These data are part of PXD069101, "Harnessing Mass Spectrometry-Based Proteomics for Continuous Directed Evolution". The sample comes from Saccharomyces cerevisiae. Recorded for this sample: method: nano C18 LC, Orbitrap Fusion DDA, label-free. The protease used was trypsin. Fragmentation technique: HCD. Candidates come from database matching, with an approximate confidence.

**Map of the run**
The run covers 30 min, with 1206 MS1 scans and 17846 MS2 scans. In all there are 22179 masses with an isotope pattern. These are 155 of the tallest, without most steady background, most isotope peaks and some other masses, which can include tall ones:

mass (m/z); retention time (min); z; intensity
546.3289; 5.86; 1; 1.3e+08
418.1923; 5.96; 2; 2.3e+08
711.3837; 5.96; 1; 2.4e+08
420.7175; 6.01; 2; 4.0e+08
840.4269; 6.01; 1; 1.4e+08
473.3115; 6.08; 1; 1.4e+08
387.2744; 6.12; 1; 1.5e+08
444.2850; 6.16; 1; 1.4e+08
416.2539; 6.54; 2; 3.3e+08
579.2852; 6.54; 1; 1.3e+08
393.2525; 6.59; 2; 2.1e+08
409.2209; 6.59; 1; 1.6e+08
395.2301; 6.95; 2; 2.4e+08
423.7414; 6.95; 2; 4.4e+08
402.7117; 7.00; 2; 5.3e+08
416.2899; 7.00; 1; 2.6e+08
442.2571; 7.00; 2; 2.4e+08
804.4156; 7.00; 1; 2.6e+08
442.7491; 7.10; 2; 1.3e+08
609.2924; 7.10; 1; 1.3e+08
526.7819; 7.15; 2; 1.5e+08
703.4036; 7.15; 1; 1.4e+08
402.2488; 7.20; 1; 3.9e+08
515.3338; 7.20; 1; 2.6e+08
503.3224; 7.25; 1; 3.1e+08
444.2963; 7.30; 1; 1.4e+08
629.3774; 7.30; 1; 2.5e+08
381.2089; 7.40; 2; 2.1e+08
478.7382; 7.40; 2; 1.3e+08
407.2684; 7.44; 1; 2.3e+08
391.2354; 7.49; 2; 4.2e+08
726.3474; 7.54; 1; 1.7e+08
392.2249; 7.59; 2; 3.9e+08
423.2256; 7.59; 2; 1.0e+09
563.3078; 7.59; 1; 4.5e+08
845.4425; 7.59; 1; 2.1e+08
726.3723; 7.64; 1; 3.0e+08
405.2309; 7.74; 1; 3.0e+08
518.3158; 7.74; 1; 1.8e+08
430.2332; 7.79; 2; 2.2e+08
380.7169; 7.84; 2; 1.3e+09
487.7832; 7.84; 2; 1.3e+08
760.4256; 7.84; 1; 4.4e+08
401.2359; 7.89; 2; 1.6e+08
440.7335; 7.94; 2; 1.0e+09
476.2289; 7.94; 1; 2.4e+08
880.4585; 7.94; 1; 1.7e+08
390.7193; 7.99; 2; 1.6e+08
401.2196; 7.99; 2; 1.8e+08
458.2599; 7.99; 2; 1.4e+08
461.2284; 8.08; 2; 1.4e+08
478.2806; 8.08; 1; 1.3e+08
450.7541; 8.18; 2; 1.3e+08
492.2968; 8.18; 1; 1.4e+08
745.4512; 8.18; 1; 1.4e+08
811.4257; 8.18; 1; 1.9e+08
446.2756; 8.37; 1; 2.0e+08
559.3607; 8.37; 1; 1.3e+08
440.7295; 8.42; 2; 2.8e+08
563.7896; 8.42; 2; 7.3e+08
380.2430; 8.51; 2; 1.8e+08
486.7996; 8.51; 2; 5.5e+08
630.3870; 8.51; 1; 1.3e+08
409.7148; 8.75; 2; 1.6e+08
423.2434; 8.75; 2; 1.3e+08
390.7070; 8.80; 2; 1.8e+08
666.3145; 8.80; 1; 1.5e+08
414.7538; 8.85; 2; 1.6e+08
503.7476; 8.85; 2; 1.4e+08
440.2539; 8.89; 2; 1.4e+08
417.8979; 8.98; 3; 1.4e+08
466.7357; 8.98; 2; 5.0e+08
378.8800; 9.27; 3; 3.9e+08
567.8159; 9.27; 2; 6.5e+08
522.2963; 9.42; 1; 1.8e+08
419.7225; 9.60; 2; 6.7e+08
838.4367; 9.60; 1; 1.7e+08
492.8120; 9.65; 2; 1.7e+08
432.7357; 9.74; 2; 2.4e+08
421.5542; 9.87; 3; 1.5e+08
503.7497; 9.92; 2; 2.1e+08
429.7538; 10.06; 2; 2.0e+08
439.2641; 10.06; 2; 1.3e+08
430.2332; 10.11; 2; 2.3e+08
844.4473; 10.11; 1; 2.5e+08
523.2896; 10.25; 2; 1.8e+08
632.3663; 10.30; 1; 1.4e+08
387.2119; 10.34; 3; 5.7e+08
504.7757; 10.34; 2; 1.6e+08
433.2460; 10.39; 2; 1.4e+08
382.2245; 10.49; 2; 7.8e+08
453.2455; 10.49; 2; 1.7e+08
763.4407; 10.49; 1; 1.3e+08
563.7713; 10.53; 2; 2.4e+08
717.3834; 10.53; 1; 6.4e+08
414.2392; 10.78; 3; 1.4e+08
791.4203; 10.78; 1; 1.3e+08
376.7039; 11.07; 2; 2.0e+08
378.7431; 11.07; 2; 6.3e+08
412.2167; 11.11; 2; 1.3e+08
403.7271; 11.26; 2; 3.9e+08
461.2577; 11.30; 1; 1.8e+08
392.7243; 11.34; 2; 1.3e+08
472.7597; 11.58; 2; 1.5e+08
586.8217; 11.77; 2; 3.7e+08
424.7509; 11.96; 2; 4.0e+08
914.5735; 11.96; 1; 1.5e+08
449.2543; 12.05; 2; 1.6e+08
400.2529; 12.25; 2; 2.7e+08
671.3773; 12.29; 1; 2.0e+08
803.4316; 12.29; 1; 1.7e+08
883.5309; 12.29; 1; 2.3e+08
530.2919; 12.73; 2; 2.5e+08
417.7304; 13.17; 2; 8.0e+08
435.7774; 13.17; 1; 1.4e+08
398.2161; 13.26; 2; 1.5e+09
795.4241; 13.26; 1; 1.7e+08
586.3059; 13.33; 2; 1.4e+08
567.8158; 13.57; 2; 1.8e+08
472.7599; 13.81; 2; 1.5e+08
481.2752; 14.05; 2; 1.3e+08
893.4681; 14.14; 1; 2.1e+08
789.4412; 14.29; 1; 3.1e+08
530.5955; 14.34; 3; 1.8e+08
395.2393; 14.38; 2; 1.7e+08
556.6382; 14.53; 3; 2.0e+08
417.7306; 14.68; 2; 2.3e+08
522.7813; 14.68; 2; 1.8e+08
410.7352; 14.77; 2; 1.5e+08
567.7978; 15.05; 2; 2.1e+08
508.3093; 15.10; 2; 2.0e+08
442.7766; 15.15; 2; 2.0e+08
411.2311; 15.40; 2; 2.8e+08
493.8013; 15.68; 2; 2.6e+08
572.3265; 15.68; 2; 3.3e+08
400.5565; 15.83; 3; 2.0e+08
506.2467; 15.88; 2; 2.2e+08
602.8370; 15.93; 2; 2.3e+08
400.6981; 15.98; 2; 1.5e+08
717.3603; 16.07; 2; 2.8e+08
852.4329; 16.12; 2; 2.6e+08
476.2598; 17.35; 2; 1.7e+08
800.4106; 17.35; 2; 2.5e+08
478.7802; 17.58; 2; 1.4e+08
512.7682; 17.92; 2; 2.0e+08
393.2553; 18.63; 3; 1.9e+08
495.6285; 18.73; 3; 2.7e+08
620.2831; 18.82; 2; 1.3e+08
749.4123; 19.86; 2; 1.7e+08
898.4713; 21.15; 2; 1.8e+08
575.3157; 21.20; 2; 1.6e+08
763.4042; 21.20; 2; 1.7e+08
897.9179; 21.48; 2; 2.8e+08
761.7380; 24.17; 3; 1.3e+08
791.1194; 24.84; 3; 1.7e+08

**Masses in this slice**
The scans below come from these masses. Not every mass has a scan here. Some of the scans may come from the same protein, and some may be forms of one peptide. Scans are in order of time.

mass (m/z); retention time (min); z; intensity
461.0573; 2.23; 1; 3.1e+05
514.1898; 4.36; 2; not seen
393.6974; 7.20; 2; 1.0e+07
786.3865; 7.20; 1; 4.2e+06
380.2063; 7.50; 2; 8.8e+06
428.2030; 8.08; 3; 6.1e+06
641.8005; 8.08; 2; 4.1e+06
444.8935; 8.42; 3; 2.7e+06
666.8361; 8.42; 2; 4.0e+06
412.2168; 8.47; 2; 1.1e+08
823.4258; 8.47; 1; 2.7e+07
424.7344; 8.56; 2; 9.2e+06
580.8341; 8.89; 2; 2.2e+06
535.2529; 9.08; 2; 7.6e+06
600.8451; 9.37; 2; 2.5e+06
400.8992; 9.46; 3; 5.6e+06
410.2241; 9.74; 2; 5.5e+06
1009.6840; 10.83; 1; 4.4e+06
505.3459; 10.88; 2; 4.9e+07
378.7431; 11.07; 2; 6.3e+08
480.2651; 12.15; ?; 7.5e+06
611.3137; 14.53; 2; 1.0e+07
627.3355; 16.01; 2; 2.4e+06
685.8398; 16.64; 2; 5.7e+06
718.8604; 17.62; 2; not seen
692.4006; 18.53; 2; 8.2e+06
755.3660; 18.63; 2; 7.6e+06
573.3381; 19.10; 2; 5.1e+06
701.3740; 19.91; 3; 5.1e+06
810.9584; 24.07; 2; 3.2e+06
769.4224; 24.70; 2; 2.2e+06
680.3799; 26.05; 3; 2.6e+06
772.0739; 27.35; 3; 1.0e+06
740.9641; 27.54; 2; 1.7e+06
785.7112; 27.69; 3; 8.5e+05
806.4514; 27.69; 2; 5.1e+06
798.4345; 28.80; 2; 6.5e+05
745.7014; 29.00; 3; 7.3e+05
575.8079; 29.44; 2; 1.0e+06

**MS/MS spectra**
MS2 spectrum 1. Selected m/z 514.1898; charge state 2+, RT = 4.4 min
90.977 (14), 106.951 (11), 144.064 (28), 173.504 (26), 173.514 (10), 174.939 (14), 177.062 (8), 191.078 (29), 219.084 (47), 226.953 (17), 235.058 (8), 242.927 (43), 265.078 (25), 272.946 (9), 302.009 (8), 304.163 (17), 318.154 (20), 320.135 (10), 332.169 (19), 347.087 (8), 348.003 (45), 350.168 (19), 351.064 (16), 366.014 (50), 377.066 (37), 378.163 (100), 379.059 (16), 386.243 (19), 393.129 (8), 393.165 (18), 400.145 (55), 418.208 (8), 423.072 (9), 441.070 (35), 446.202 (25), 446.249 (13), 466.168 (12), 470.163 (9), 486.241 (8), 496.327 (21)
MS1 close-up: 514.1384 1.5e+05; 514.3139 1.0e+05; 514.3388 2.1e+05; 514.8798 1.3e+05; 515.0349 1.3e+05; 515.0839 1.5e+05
Shortlist: unidentified

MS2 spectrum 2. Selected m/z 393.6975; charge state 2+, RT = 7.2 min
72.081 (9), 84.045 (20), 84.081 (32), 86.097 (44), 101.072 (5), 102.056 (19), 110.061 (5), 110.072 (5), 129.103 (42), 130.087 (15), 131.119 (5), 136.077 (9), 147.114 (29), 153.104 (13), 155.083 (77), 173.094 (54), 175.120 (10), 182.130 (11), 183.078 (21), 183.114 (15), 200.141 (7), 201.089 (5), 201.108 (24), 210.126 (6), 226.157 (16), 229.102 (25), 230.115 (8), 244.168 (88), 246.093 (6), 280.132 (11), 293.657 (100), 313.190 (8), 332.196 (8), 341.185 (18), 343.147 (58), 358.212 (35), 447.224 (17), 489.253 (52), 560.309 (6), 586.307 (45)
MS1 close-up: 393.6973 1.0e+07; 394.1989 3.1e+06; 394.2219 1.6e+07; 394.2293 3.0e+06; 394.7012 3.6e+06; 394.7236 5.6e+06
Shortlist:
1. EAPMNPK 99%
Source protein: Actin (ACT1, P60010)
Ions assigned:
84.045  imm E-H2O
84.081  imm K-NH3
102.056  a(1)
129.103  y(1)-H2O
130.087  y(1)-NH3
147.114  y(1)
173.094  a(2)
183.078  b(2)-H2O
201.089  b(2)
201.108  PM-CO internal
226.157  y(2)-H2O
229.102  PM internal
244.168  y(2)
246.093  MN internal
280.132  b(3)-H2O
293.657  y(5)^2+
341.185  y(3)-NH3
343.147  PMN internal
358.212  y(3)
489.253  y(4)
586.307  y(5)

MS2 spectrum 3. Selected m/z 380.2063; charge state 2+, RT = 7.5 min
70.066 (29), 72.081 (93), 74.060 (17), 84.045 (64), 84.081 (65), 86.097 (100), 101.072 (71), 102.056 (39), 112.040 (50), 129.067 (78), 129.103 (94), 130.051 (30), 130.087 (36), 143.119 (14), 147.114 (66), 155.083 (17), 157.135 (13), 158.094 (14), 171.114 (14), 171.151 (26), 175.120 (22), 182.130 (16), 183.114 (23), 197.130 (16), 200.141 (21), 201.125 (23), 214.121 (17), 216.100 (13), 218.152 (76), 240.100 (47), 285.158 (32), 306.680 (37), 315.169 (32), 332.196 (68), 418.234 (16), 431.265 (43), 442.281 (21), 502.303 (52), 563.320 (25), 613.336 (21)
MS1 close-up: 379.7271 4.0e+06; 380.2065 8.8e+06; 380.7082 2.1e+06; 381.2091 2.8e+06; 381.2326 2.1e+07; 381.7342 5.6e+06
Shortlist:
1. [Acetyl]-SQAVNAK 99%
Source protein: Small ribosomal subunit protein uS19 (RPS15, Q01855)
Ions assigned:
72.081  imm V
84.045  imm Q-NH3
84.081  imm K-NH3
101.072  imm Q
102.056  a(1)
129.103  y(1)-H2O
130.051  b(1)
130.087  y(1)-NH3
143.119  AV-CO internal
147.114  y(1)
171.114  AV internal
200.141  y(2)-H2O
201.125  y(2)-NH3
214.121  VN internal
218.152  y(2)
240.100  b(2)-H2O
285.158  AVN internal
315.169  y(3)-NH3
332.196  y(3)
431.265  y(4)
502.303  y(5)
613.336  y(6)-NH3

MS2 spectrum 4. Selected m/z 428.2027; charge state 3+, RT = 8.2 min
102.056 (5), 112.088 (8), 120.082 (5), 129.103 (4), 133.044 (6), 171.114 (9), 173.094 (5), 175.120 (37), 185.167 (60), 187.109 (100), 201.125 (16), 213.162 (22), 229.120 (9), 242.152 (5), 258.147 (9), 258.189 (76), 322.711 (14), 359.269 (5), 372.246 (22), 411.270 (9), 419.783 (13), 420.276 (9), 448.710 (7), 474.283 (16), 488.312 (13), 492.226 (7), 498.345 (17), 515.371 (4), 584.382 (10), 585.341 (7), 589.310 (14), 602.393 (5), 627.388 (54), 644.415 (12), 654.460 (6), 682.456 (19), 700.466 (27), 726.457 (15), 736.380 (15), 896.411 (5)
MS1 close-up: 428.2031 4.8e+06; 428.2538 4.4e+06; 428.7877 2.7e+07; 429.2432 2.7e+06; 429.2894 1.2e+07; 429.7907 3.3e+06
Shortlist:
1. VEASC[Carbamidomethyl]FDGNKR 99%
Source protein: Eukaryotic translation initiation factor 1A (TIF11, P38912)
Ions assigned:
102.056  imm E
112.088  imm R-NH3
120.082  imm F
133.044  imm C(cam)
175.120  y(1)
201.125  a(2)
229.120  b(2)
448.710  y(7)^2+
474.283  y(4)
492.226  y(8)^2+
589.310  y(5)
736.380  y(6)
896.411  y(7)

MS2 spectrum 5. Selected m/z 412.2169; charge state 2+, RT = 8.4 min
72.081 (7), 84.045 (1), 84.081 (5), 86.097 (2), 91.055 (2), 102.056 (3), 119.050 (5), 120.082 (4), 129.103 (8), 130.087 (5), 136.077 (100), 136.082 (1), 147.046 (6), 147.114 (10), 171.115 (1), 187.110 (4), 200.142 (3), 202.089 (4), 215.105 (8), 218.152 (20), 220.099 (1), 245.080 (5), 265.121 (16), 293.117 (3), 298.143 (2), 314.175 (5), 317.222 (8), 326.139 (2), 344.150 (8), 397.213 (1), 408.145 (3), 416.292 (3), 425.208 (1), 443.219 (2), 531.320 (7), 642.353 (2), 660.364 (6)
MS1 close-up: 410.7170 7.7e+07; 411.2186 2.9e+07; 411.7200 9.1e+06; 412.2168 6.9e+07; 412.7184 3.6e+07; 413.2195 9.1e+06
Shortlist:
1. YEDVVAK 99%
Source protein: Large ribosomal subunit protein uL13B (RPL16B, P26785) (or a close relative)
Ions assigned:
72.081  imm V
84.045  imm E-H2O
84.081  imm K-NH3
102.056  imm E
129.103  y(1)-H2O
130.087  y(1)-NH3
136.077  imm Y
147.114  y(1)
171.115  VA internal
187.110  DV-CO internal
200.142  y(2)-H2O
215.105  DV internal
218.152  y(2)
245.080  ED internal
265.121  a(2)
293.117  b(2)
314.175  DVV internal
317.222  y(3)
326.139  EDV-H2O internal
344.150  EDV internal
408.145  b(3)
416.292  y(4)
443.219  EDVV internal
531.320  y(5)
642.353  y(6)-H2O
660.364  y(6)

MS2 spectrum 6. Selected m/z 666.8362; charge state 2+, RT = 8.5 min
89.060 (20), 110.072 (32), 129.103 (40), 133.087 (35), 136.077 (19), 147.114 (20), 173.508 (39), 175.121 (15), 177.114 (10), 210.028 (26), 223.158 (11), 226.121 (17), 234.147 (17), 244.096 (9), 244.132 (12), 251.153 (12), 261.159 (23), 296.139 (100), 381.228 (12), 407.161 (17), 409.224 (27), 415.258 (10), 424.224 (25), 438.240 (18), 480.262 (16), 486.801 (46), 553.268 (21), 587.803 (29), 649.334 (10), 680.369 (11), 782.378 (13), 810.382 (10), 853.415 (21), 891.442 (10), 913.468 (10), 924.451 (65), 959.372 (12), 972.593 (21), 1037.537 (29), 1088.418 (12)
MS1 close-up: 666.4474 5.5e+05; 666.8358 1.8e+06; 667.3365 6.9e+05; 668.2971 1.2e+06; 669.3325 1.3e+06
Shortlist:
1. TGHIAADGSVYNK 99%
Source protein: Hexokinase-1 (HXK1, P04806)
Ions assigned:
110.072  imm H
129.103  y(1)-H2O
136.077  imm Y
147.114  y(1)
223.158  HI-CO internal
244.096  ADG internal
244.132  y(2)-NH3
251.153  HI internal
261.159  y(2)
296.139  b(3)
381.228  a(4)
409.224  b(4)
424.224  y(3)
480.262  b(5)
587.803  y(11)^2+
649.334  y(6)-H2O
782.378  y(7)
810.382  b(9)
853.415  y(8)
891.442  b(10)-H2O
924.451  y(9)
1037.537  y(10)

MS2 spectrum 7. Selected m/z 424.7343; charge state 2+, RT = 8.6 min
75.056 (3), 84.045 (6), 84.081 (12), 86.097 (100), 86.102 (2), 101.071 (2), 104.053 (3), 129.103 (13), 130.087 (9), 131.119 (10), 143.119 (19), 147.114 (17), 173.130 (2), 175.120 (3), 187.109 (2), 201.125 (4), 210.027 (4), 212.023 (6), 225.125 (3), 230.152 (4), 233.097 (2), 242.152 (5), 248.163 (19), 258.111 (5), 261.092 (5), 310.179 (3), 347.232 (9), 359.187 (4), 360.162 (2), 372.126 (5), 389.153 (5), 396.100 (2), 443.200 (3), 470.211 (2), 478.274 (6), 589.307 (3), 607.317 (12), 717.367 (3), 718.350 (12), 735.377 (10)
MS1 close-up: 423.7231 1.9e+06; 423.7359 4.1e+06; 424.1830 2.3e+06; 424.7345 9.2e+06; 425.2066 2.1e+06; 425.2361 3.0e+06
Shortlist:
1. IQEMVTK 99%
Source protein: Biotin synthase, mitochondrial (BIO2, P32451)
Ions assigned:
84.045  imm E-H2O
84.081  imm K-NH3
86.097  imm L/I
101.071  imm Q
104.053  imm M
129.103  y(1)-H2O
130.087  y(1)-NH3
147.114  y(1)
173.130  VT-CO internal
201.125  VT internal
225.125  b(2)-NH3
230.152  y(2)-H2O
233.097  EM-CO internal
242.152  b(2)
248.163  y(2)
258.111  QE internal
261.092  EM internal
347.232  y(3)
359.187  y(6)-H2O^2+
360.162  EMV internal
389.153  QEM internal
478.274  y(4)
589.307  y(5)-H2O
607.317  y(5)
717.367  y(6)-H2O
718.350  y(6)-NH3
735.377  y(6)

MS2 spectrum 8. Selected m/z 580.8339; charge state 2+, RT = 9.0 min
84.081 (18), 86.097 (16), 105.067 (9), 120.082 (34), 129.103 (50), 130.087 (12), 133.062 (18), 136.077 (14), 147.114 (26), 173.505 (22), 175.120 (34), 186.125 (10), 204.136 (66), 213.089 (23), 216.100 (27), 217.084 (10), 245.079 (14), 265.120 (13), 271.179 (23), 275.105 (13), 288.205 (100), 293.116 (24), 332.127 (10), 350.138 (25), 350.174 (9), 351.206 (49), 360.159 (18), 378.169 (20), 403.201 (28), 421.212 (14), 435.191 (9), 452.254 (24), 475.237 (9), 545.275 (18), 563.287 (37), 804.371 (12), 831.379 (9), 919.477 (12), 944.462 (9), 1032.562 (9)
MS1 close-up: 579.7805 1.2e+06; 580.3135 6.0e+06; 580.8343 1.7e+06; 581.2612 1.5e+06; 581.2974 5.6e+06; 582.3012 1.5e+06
Shortlist:
1. KLESQESLVK 90%
Source protein: 26S proteasome regulatory subunit RPN5 (RPN5, Q12250)
Ions assigned:
84.081  imm K-NH3
86.097  imm L/I
129.103  y(1)-H2O
130.087  y(1)-NH3
147.114  y(1)
919.477  y(8)
1032.562  y(9)

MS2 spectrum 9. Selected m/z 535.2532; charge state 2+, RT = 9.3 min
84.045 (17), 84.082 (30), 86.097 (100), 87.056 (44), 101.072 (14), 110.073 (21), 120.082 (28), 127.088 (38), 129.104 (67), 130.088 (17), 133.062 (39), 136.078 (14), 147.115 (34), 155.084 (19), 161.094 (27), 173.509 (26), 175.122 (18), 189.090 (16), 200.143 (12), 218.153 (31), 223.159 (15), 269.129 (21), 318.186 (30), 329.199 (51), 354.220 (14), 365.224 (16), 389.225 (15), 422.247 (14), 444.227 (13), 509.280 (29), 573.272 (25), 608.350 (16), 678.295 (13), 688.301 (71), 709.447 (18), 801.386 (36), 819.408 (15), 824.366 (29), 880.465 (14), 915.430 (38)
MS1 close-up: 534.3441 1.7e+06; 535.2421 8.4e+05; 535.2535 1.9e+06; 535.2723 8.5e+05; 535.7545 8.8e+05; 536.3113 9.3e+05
Shortlist:
1. GPNLDEDGPR 99%
Source protein: Purine nucleoside phosphorylase (PNP1, Q05788)
Ions assigned:
84.045  imm E-H2O
86.097  imm L/I
87.056  imm N
127.088  a(2)
155.084  b(2)
175.122  y(1)
269.129  b(3)
329.199  y(3)
444.227  y(4)
573.272  y(5)
688.301  y(6)
801.386  y(7)
915.430  y(8)

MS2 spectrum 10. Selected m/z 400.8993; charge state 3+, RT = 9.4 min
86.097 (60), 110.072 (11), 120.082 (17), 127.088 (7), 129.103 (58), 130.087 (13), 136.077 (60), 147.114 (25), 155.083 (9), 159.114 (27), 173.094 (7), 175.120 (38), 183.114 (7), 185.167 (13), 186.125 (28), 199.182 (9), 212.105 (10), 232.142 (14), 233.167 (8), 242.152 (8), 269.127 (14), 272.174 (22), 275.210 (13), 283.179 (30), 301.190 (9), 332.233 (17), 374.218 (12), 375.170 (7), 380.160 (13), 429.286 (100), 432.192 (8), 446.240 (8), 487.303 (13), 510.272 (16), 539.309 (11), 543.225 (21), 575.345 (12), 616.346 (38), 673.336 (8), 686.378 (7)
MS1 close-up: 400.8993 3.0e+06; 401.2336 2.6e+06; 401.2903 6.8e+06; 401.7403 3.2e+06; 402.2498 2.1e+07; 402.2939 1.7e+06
Shortlist:
1. IQGPNYVPGKK 99%
Source protein: Elongation factor 2 (EFT1, P32324)
Ions assigned:
86.097  imm L/I
129.103  y(1)-H2O
130.087  y(1)-NH3
136.077  imm Y
147.114  y(1)
242.152  b(2)
269.127  GPN internal
275.210  y(2)
283.179  PGK internal
332.233  y(3)
375.170  PNY internal
429.286  y(4)
432.192  GPNY internal
510.272  b(5)
673.336  b(6)

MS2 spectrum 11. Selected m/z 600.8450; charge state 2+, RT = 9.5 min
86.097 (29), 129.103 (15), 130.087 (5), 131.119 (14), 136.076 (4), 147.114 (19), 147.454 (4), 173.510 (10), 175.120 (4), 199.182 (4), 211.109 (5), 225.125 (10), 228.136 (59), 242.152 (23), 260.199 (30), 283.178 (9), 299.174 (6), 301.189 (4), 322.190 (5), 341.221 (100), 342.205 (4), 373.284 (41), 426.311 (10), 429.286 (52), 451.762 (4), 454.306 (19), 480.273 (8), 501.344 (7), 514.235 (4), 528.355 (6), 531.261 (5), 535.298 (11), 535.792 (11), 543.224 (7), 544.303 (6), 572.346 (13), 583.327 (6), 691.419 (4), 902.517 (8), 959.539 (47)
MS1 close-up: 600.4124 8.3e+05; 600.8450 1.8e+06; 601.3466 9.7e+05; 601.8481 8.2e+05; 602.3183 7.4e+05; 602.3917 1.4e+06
The same neutral mass as scan 10, in a different charge state and at about the same time. Recurring here: scan 10's b(2), y(1) and y(4).
Shortlist:
1. IQGPNYVPGKK 99%
Source protein: Elongation factor 2 (EFT1, P32324)
Ions assigned:
86.097  imm L/I
129.103  y(1)-H2O
130.087  y(1)-NH3
136.076  imm Y
147.114  y(1)
225.125  b(2)-NH3
242.152  b(2)
283.178  PGK internal
299.174  b(3)
429.286  y(4)
451.762  y(8)^2+
480.273  y(9)^2+
528.355  y(5)
535.792  y(10)-NH3^2+
544.303  y(10)^2+
691.419  y(6)
902.517  y(8)
959.539  y(9)

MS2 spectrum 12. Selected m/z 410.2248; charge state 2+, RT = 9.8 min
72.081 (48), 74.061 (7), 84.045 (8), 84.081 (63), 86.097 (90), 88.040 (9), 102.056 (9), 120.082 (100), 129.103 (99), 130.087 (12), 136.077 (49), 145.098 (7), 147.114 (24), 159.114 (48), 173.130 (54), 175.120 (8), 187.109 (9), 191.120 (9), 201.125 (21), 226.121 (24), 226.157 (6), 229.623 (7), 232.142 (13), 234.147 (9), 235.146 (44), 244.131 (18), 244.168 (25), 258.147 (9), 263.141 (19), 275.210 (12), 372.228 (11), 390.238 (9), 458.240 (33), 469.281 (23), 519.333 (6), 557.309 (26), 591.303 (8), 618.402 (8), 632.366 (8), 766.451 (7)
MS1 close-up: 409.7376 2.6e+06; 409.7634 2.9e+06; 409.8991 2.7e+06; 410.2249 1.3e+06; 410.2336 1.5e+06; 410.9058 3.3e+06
Shortlist:
1. YVVPEGR 95%
Source protein: LOG family protein YJL055W (YJL055W, P47044)
Ions assigned:
72.081  imm V
84.045  imm E-H2O
102.056  imm E
136.077  imm Y
175.120  y(1)
229.623  y(4)^2+
232.142  y(2)
235.146  a(2)
263.141  b(2)
458.240  y(4)
557.309  y(5)

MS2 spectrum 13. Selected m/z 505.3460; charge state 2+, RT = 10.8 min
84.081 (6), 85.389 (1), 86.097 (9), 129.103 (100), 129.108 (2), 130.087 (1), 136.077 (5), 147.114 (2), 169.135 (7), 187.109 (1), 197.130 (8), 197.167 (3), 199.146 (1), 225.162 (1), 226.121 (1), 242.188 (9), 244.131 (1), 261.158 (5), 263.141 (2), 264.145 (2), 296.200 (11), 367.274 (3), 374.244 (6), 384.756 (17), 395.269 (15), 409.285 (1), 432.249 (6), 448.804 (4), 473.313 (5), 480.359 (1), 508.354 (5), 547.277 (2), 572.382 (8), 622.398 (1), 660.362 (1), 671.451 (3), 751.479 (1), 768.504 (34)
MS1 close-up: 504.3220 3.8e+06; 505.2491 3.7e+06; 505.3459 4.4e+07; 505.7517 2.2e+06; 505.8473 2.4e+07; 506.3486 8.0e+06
Shortlist:
1. IKPVVVINK 99%
Source protein: Elongation factor 2 (EFT1, P32324)
Ions assigned:
84.081  imm K-NH3
86.097  imm L/I
129.103  y(1)-H2O
130.087  y(1)-NH3
147.114  y(1)
225.162  b(2)-NH3
242.188  b(2)
244.131  y(2)-NH3
261.158  y(2)
296.200  PVV internal
374.244  y(3)
384.756  y(7)^2+
395.269  PVVV internal
448.804  y(8)^2+
473.313  y(4)
508.354  PVVVI internal
572.382  y(5)
622.398  PVVVIN internal
671.451  y(6)
751.479  y(7)-NH3
768.504  y(7)

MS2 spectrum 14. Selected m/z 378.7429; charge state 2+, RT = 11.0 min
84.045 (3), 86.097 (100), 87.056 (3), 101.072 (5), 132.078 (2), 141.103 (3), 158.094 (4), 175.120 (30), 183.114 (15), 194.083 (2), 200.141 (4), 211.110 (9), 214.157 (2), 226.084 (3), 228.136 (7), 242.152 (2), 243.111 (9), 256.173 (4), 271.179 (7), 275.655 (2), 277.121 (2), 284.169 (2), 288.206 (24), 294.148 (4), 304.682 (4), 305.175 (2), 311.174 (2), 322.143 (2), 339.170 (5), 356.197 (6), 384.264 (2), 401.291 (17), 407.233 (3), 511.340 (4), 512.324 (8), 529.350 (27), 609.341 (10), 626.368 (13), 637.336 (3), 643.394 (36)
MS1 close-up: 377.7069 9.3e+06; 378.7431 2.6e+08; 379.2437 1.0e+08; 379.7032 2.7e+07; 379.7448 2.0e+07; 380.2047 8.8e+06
Shortlist:
1. AGLNIIR 35%
Source protein: Pyruvate kinase 2 (PYK2, P52489), if the peptide is right
Ions assigned:
86.097  imm L/I
87.056  imm N
101.072  a(2)
158.094  y(1)-NH3
175.120  y(1)
200.141  LN-CO internal
214.157  a(3)
228.136  LN internal
242.152  b(3)
271.179  y(2)-NH3
288.206  y(2)
339.170  b(4)-NH3
356.197  b(4)
384.264  y(3)-NH3
401.291  y(3)

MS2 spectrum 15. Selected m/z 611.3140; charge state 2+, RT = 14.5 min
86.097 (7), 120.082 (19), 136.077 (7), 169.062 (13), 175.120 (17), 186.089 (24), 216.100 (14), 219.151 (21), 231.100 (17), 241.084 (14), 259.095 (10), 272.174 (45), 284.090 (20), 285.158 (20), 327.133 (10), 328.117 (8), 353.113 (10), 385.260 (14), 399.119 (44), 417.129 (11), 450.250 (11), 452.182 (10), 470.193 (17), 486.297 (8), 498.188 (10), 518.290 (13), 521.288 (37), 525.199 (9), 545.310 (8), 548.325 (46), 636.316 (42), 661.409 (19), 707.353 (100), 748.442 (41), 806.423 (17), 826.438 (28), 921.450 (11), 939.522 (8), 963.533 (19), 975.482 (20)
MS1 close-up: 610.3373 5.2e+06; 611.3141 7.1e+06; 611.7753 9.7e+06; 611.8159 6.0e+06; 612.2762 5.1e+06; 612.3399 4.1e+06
Shortlist:
1. EESQSIYIPR 99%
Source protein: V-type proton ATPase catalytic subunit A (VMA1, P17255)
Ions assigned:
86.097  imm L/I
136.077  imm Y
175.120  y(1)
231.100  a(2)
241.084  b(2)-H2O
259.095  b(2)
272.174  y(2)
328.117  b(3)-H2O
385.260  y(3)
548.325  y(4)
661.409  y(5)
748.442  y(6)
963.533  y(8)

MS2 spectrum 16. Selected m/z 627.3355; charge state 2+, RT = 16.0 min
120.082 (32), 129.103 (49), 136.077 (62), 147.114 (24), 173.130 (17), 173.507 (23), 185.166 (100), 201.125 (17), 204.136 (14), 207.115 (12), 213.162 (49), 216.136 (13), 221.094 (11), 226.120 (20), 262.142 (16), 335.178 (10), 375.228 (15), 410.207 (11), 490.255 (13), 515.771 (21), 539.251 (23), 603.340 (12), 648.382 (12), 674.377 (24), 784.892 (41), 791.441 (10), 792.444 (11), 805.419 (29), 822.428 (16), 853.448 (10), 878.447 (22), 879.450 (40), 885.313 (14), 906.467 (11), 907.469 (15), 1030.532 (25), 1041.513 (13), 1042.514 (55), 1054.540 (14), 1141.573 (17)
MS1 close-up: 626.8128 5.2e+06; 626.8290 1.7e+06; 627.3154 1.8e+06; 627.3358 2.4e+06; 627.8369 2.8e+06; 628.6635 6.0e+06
Shortlist:
1. LVYGGGTTGLMGK 90%
Source protein: LOG family protein YJL055W (YJL055W, P47044)
Ions assigned:
129.103  y(1)-H2O
136.077  imm Y
147.114  y(1)
185.166  a(2)
204.136  y(2)
213.162  b(2)
335.178  y(3)
878.447  y(10)
1041.513  y(11)

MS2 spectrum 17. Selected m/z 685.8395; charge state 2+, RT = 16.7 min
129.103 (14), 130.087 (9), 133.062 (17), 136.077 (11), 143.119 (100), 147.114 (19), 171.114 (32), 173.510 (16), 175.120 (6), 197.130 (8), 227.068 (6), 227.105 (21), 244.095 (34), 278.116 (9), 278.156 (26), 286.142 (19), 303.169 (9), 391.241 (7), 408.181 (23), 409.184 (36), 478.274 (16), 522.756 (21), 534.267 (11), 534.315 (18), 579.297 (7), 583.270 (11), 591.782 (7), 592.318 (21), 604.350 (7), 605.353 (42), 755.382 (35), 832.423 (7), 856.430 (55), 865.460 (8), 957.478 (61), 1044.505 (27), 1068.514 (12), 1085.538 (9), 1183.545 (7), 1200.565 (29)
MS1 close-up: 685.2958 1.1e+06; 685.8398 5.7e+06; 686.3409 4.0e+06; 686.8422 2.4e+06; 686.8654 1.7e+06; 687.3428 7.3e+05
Shortlist:
1. GIDQTTYNSIMK 99%
Source protein: Actin (ACT1, P60010)
Ions assigned:
129.103  y(1)-H2O
130.087  y(1)-NH3
136.077  imm Y
143.119  a(2)
147.114  y(1)
171.114  b(2)
244.095  DQ internal
278.116  YN internal
278.156  y(2)
286.142  b(3)
391.241  y(3)
478.274  y(4)
534.267  y(9)-H2O^2+
591.782  y(10)-H2O^2+
592.318  y(5)
755.382  y(6)
856.430  y(7)
957.478  y(8)
1068.514  y(9)-NH3
1085.538  y(9)
1183.545  y(10)-NH3
1200.565  y(10)

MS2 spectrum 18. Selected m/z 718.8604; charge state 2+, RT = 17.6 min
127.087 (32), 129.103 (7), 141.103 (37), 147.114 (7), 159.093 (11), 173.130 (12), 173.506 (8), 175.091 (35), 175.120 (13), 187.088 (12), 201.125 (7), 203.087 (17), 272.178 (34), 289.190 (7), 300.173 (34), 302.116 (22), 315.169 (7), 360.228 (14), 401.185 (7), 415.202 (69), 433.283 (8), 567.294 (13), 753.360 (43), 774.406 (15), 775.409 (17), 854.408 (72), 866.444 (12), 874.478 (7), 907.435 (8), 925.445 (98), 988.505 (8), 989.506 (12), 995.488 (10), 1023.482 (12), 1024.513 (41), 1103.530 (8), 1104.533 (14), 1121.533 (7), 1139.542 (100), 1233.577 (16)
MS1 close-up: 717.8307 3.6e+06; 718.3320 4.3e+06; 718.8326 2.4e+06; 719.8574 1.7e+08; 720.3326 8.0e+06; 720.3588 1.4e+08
Shortlist:
1. SINVENDTFIER 30%
Source protein: Fatty acid synthase subunit alpha (FAS2, P19097), if the peptide is right
Ions assigned:
173.130  a(2)
175.120  y(1)
201.125  b(2)
315.169  b(3)
1023.482  y(8)
1104.533  y(9)-H2O

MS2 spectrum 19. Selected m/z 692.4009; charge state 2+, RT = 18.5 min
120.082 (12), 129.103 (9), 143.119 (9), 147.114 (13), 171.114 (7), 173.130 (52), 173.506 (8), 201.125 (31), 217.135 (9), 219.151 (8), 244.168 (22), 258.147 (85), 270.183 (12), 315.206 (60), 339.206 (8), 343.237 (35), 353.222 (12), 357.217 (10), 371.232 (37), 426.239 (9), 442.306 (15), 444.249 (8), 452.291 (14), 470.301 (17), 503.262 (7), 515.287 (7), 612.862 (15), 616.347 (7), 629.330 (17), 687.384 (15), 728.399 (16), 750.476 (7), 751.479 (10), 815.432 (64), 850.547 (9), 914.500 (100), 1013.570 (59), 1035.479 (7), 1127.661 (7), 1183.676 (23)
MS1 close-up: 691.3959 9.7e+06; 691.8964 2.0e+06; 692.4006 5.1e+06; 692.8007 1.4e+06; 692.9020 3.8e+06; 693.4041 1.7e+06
Shortlist:
1. SLGLVVSVNAEPAK 99%
Source protein: V-type proton ATPase catalytic subunit A (VMA1, P17255)
Ions assigned:
129.103  y(1)-H2O
143.119  LG-CO internal
147.114  y(1)
171.114  LG internal
173.130  a(2)
201.125  b(2)
258.147  b(3)
270.183  GLV internal
315.206  y(3)
343.237  a(4)
353.222  b(4)-H2O
371.232  b(4)
426.239  y(4)-H2O
442.306  a(5)
444.249  y(4)
452.291  b(5)-H2O
470.301  b(5)
515.287  y(5)
629.330  y(6)
728.399  y(7)
815.432  y(8)
914.500  y(9)
1013.570  y(10)
1183.676  y(12)

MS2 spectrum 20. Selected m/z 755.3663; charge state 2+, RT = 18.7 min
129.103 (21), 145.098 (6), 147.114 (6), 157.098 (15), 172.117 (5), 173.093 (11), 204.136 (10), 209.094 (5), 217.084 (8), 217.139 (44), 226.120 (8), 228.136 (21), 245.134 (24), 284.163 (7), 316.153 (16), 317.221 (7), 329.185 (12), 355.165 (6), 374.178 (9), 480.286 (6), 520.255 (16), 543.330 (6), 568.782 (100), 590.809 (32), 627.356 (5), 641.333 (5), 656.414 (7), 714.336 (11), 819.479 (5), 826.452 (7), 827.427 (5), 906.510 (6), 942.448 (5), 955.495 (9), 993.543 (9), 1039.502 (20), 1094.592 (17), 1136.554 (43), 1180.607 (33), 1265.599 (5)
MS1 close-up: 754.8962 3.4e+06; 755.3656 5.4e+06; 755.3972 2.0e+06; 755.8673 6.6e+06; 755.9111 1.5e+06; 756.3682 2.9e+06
Shortlist:
1. MLEPPDLSYETSK 99%
Source protein: Pyruvate dehydrogenase E1 component subunit alpha, mitochondrial (PDA1, P16387)
Ions assigned:
129.103  y(1)-H2O
147.114  y(1)
217.139  a(2)
245.134  b(2)
316.153  DLS internal
374.178  b(3)
520.255  y(9)^2+
568.782  y(10)^2+
714.336  y(6)
827.427  y(7)
942.448  y(8)
1039.502  y(9)
1136.554  y(10)
1265.599  y(11)

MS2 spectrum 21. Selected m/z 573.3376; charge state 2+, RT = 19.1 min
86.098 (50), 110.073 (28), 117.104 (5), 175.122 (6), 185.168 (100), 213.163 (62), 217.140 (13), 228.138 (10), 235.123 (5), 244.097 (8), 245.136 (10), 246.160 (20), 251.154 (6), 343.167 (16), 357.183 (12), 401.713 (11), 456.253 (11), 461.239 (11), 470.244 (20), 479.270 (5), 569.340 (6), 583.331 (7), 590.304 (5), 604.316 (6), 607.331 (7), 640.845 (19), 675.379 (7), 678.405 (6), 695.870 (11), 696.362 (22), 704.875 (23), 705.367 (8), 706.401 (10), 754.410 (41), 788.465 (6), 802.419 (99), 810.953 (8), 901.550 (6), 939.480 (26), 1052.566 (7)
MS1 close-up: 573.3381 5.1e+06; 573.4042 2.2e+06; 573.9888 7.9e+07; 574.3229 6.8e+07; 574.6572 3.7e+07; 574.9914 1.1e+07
Shortlist:
1. MLLISSSGPIK 75%
Source protein: Fatty acid synthase subunit alpha (FAS2, P19097), if the peptide is right
Ions assigned:
86.098  imm L/I
217.140  a(2)
245.136  b(2)
675.379  y(7)
788.465  y(8)
901.550  y(9)

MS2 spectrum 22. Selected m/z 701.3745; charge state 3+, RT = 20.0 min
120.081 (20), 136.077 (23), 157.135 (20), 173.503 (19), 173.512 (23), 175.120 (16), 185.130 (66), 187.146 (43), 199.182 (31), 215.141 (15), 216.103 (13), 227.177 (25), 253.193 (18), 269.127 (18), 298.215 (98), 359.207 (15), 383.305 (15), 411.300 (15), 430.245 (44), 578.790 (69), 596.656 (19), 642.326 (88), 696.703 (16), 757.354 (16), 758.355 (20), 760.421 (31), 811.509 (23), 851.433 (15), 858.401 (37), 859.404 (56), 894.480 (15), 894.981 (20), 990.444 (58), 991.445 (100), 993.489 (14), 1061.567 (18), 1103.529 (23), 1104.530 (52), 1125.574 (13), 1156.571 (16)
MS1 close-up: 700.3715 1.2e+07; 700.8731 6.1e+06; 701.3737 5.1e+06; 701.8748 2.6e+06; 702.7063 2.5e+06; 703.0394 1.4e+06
Shortlist: no confident match

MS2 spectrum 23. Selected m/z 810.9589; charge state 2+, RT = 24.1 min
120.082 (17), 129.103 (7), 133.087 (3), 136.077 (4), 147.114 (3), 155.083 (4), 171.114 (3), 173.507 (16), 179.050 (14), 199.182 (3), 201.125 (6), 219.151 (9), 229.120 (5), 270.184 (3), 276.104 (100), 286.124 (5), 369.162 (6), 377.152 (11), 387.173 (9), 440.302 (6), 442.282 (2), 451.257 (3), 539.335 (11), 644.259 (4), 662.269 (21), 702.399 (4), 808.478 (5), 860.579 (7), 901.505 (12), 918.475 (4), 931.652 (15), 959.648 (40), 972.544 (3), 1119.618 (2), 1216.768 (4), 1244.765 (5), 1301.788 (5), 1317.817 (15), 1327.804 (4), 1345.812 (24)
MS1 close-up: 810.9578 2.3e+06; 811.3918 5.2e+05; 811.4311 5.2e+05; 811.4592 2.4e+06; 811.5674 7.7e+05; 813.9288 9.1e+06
Shortlist: unassigned

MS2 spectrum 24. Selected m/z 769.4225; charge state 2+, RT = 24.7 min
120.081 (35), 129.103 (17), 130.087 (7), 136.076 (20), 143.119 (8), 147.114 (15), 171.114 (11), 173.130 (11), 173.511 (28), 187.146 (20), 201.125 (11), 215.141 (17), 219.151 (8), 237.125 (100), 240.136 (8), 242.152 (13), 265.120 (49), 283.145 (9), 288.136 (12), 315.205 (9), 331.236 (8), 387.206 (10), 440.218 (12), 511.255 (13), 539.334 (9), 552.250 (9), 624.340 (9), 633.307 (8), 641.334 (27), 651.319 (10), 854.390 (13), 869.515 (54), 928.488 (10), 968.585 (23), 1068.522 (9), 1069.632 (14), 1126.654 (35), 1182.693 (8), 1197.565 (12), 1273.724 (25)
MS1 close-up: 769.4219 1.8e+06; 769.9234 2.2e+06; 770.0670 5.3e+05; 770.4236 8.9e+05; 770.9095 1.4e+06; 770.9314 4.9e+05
Shortlist:
1. TYFGTVVPNLDAIK 99%
Source protein: 5-methyltetrahydropteroyltriglutamate--homocysteine methyltransferase (MET6, P05694)
Ions assigned:
120.081  imm F
129.103  y(1)-H2O
130.087  y(1)-NH3
136.076  imm Y
147.114  y(1)
173.130  TV-CO internal
201.125  TV internal
237.125  a(2)
265.120  b(2)
331.236  y(3)
440.218  PNLD internal
511.255  PNLDA internal
552.250  b(5)-H2O
624.340  PNLDAI internal
651.319  b(6)-H2O
869.515  y(8)
968.585  y(9)
1069.632  y(10)
1126.654  y(11)
1273.724  y(12)

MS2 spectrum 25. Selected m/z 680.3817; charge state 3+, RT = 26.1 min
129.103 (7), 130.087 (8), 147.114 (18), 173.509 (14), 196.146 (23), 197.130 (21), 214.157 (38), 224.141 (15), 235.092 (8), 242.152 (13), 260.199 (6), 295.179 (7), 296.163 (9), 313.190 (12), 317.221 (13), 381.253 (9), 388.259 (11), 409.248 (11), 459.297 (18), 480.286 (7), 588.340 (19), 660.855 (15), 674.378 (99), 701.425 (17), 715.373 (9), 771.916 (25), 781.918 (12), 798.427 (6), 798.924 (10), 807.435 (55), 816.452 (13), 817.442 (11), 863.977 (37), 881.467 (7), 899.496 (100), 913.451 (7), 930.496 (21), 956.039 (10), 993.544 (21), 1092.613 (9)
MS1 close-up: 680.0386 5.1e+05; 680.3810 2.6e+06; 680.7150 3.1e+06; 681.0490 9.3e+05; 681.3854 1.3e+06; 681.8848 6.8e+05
Shortlist:
1. QLALALRDEVNDLEAAGIK 99%
Source protein: 5-methyltetrahydropteroyltriglutamate--homocysteine methyltransferase (MET6, P05694)
Ions assigned:
129.103  y(1)-H2O
130.087  y(1)-NH3
147.114  y(1)
214.157  a(2)
224.141  b(2)-H2O
242.152  b(2)
260.199  y(2)
295.179  b(3)-H2O
296.163  b(3)-NH3
313.190  b(3)
317.221  y(3)
388.259  y(4)
409.248  b(4)-NH3
459.297  y(5)
480.286  b(5)-NH3
588.340  y(6)
660.855  b(12)-H2O^2+
674.378  prec-H2O^3+
701.425  y(7)
715.373  y(13)^2+
771.916  y(14)^2+
781.918  b(14)-H2O^2+
798.924  y(15)-NH3^2+
807.435  y(15)^2+
816.452  y(8)
817.442  b(15)-H2O^2+
863.977  y(16)^2+
881.467  b(17)-H2O^2+
899.496  y(17)^2+
930.496  y(9)
956.039  y(18)^2+
993.544  b(9)-NH3
1092.613  b(10)-NH3

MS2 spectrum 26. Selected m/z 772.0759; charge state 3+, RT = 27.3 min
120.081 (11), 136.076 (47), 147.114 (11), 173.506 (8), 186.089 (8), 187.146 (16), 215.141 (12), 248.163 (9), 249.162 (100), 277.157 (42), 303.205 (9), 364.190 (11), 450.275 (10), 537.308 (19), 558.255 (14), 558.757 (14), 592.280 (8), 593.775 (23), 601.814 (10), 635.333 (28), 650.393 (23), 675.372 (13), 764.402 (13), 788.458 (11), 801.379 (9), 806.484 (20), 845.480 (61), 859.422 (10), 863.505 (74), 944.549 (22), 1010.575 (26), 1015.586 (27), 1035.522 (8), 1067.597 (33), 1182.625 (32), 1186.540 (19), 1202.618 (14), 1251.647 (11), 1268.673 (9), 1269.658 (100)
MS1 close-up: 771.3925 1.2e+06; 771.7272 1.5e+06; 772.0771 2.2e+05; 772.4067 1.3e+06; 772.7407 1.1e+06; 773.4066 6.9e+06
Shortlist:
1. GFC[Carbamidomethyl]HLSVGQEAIAVGIENAITK 90%
Source protein: Pyruvate dehydrogenase E1 component subunit alpha, mitochondrial (PDA1, P16387)
Ions assigned:
120.081  imm F
147.114  y(1)
248.163  y(2)
558.255  b(10)^2+
558.757  b(10)^2+ iso1
593.775  b(11)^2+
675.372  y(6)
788.458  y(7)
801.379  b(7)
845.480  y(8)
944.549  y(9)
1015.586  y(10)
1186.540  b(11)

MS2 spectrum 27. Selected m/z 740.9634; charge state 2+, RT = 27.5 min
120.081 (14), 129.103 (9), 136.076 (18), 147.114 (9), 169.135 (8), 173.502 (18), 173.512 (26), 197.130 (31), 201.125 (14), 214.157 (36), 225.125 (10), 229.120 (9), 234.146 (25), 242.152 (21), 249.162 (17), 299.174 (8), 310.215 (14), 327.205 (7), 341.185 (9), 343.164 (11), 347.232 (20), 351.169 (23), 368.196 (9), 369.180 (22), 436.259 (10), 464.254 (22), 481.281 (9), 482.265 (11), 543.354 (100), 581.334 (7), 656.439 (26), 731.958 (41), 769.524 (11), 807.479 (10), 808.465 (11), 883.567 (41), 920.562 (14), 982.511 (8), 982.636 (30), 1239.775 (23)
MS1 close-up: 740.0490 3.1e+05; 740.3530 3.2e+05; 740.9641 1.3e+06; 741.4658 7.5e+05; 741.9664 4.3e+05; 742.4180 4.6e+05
Shortlist:
1. QLGSLVNIIPVISK 99%
Source protein: Cell division control protein 11 (CDC11, P32458)
Ions assigned:
129.103  y(1)-H2O
147.114  y(1)
169.135  PV-CO internal
197.130  PV internal
201.125  SL internal
214.157  a(2)
225.125  b(2)-NH3
234.146  y(2)
242.152  b(2)
299.174  b(3)
310.215  IPV internal
327.205  LVN internal
347.232  y(3)
368.196  b(4)-H2O
369.180  b(4)-NH3
481.281  b(5)-H2O
482.265  b(5)-NH3
543.354  y(5)
581.334  b(6)-NH3
656.439  y(6)
731.958  prec-H2O^2+
769.524  y(7)
807.479  b(8)-H2O
808.465  b(8)-NH3
883.567  y(8)
920.562  b(9)-H2O
982.636  y(9)
1239.775  y(12)

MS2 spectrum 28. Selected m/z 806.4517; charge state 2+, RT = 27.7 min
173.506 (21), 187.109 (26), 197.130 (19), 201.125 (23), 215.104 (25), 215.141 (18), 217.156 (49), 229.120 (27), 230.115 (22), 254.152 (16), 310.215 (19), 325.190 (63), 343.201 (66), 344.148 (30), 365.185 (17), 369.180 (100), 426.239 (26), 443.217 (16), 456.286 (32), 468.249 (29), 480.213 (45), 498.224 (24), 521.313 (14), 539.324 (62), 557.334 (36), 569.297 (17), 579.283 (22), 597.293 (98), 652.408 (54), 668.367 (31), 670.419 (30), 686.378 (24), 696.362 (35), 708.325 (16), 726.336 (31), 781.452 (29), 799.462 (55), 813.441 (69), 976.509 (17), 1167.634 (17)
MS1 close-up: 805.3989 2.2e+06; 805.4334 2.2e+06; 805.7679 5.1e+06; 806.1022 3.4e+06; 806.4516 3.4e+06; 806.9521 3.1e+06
Shortlist:
1. ITQITIEPGVDVEVV 99%
Source protein: Small ribosomal subunit protein uS10 (RPS20, P38701)
Ions assigned:
187.109  VD-CO internal
197.130  b(2)-H2O
201.125  VE-CO internal
215.104  VD internal
215.141  b(2)
217.156  y(2)
229.120  VE internal
230.115  TQ internal
254.152  PGV internal
325.190  b(3)-H2O
343.201  b(3)
344.148  DVE internal
369.180  PGVD internal
443.217  VDVE internal
456.286  b(4)
468.249  PGVDV internal
539.324  b(5)-H2O
557.334  b(5)
597.293  PGVDVE internal
652.408  b(6)-H2O
670.419  b(6)
781.452  b(7)-H2O
799.462  b(7)
813.441  y(8)
1167.634  b(11)

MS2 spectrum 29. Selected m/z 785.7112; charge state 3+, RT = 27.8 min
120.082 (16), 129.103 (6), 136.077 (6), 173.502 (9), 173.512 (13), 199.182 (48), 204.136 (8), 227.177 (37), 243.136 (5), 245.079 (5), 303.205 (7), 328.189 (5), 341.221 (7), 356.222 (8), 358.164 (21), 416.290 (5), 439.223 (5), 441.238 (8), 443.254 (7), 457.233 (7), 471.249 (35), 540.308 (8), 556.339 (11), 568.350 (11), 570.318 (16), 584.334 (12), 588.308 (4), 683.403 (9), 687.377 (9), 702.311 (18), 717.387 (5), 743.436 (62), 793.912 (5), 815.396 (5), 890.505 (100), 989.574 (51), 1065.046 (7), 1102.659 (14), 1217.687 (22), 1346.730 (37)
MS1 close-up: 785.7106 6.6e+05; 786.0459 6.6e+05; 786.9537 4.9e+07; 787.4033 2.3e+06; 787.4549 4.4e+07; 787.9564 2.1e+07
Shortlist:
1. GVLGYTEDAVVSSDFLGDSHSSI 60%
Source protein: Glyceraldehyde-3-phosphate dehydrogenase 3 (TDH3, P00359), if the peptide is right
Ions assigned:
120.082  imm F
129.103  a(2)
136.077  imm Y
702.311  y(7)
815.396  y(8)

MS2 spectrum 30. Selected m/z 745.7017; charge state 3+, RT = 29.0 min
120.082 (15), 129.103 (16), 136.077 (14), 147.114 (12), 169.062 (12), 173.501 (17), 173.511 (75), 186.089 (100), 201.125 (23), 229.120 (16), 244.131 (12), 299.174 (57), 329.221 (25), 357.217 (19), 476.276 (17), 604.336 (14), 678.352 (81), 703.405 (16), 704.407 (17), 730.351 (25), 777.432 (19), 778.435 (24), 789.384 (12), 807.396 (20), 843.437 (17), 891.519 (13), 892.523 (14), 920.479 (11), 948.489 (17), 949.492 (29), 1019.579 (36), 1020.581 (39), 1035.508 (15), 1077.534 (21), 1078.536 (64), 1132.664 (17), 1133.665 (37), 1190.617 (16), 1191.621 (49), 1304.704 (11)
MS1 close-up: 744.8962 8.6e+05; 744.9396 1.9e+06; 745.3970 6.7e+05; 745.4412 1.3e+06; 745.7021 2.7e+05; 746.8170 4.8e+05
Shortlist:
1. EMIQEVIVEEDLEPFEASK 90%
Source protein: Fatty acid synthase subunit alpha (FAS2, P19097)
Ions assigned:
120.082  imm F
129.103  y(1)-H2O
147.114  y(1)
678.352  y(6)
730.351  b(6)
789.384  y(7)-H2O
807.396  y(7)
843.437  b(7)
920.479  y(8)
1035.508  y(9)
Likely also present: ANILENMVQTLDK (2+), giving b(2) 186.089, b(3) 299.174, y(4) 476.276, y(5) 604.336, y(6) 703.405, y(8) 948.489, y(9) 1077.534, y(10) 1190.617

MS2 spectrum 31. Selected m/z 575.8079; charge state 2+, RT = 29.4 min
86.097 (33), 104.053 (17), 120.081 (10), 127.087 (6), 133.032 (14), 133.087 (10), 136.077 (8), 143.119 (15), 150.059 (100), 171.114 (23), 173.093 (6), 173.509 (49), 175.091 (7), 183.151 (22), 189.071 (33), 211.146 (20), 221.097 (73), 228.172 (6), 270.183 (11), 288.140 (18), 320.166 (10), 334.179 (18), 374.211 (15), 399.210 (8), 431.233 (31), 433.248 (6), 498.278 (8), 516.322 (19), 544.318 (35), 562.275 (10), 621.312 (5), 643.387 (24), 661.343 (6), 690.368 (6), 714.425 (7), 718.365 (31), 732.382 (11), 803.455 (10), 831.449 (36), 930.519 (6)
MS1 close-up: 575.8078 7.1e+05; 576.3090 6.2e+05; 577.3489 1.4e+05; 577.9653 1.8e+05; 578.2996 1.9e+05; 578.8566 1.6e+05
Shortlist:
1. MGVPIYGIVAM 99%
Source protein: Fatty acid synthase subunit alpha (FAS2, P19097)
Ions assigned:
86.097  imm L/I
104.053  imm M
136.077  imm Y
143.119  GI-CO internal
150.059  y(1)
171.114  GI internal
183.151  PI-CO internal
189.071  b(2)
211.146  PI internal
221.097  y(2)
270.183  GIV internal
288.140  b(3)
320.166  y(3)
334.179  IYG internal
374.211  PIY internal
431.233  PIYG internal
433.248  y(4)
498.278  b(5)
544.318  PIYGI internal
643.387  PIYGIV internal
661.343  b(6)
690.368  a(7)
718.365  b(7)
803.455  a(8)
831.449  b(8)
930.519  b(9)

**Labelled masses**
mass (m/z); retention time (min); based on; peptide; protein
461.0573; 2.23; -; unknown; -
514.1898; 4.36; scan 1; unknown; -
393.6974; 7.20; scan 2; EAPMNPK; ACT1
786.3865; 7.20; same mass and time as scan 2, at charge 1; EAPMNPK; ACT1
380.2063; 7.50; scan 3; [Acetyl]-SQAVNAK; RPS15
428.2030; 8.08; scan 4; VEASC[Carbamidomethyl]FDGNKR; TIF11
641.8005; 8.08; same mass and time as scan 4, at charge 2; VEASC[Carbamidomethyl]FDGNKR; TIF11
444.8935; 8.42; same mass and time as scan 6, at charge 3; TGHIAADGSVYNK; HXK1
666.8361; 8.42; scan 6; TGHIAADGSVYNK; HXK1
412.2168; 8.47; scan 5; YEDVVAK; RPL16B (or a close relative)
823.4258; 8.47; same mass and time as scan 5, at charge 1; YEDVVAK; RPL16B (or a close relative)
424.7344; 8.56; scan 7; IQEMVTK; BIO2
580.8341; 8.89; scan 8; KLESQESLVK; RPN5
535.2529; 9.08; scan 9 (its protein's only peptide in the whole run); GPNLDEDGPR; PNP1 (rests on one peptide)
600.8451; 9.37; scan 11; IQGPNYVPGKK; EFT1
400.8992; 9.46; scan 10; IQGPNYVPGKK; EFT1
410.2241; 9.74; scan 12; YVVPEGR; YJL055W
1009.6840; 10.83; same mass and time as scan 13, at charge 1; IKPVVVINK; EFT1
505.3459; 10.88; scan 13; IKPVVVINK; EFT1
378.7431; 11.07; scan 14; AGLNIIR (only a guess); PYK2, if the peptide is right
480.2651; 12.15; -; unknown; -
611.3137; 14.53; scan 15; EESQSIYIPR; VMA1
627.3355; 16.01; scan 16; LVYGGGTTGLMGK; YJL055W
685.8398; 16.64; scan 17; GIDQTTYNSIMK; ACT1
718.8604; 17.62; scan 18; SINVENDTFIER (only a guess); FAS2, if the peptide is right
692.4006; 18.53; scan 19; SLGLVVSVNAEPAK; VMA1
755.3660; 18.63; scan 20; MLEPPDLSYETSK; PDA1
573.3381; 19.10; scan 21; MLLISSSGPIK (uncertain); FAS2, if the peptide is right
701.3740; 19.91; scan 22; unknown; -
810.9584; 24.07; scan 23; unknown; -
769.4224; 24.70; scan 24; TYFGTVVPNLDAIK; MET6
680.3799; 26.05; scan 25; QLALALRDEVNDLEAAGIK; MET6
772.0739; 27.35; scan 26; GFC[Carbamidomethyl]HLSVGQEAIAVGIENAITK; PDA1
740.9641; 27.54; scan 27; QLGSLVNIIPVISK; CDC11
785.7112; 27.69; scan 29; GVLGYTEDAVVSSDFLGDSHSSI (uncertain); TDH3, if the peptide is right
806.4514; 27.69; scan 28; ITQITIEPGVDVEVV; RPS20
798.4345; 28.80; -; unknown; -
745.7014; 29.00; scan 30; EMIQEVIVEEDLEPFEASK; FAS2
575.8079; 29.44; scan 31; MGVPIYGIVAM; FAS2

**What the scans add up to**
- Scans 2 and 17: 2 peptides of Actin (ACT1, P60010). These scans cover residues 107-113 and 273-284 of its 375 residues.
- Scans 10, 11 and 13: 2 peptides of Elongation factor 2 (EFT1, P32324). These scans cover residues 151-159 and 413-423 of its 842 residues.
- Scans 12 and 16: 2 peptides of LOG family protein YJL055W (YJL055W, P47044). These scans cover residues 53-65 and 222-228 of its 245 residues.
- Scans 15 and 19: 2 peptides of V-type proton ATPase catalytic subunit A (VMA1, P17255). These scans cover residues 118-127 and 639-652 of its 1071 residues.
- Scans 20 and 26: 2 peptides of Pyruvate dehydrogenase E1 component subunit alpha, mitochondrial (PDA1, P16387). These scans cover residues 66-78 and 109-130 of its 420 residues.
- Scans 24 and 25: 2 peptides of 5-methyltetrahydropteroyltriglutamate--homocysteine methyltransferase (MET6, P05694). These scans cover residues 251-264 and 589-607 of its 767 residues.
- Scans 30 and 31: 2 peptides of Fatty acid synthase subunit alpha (FAS2, P19097). These scans cover residues 1120-1138 and 1396-1406 of its 1887 residues. Scans 18 and 21 may belong here too.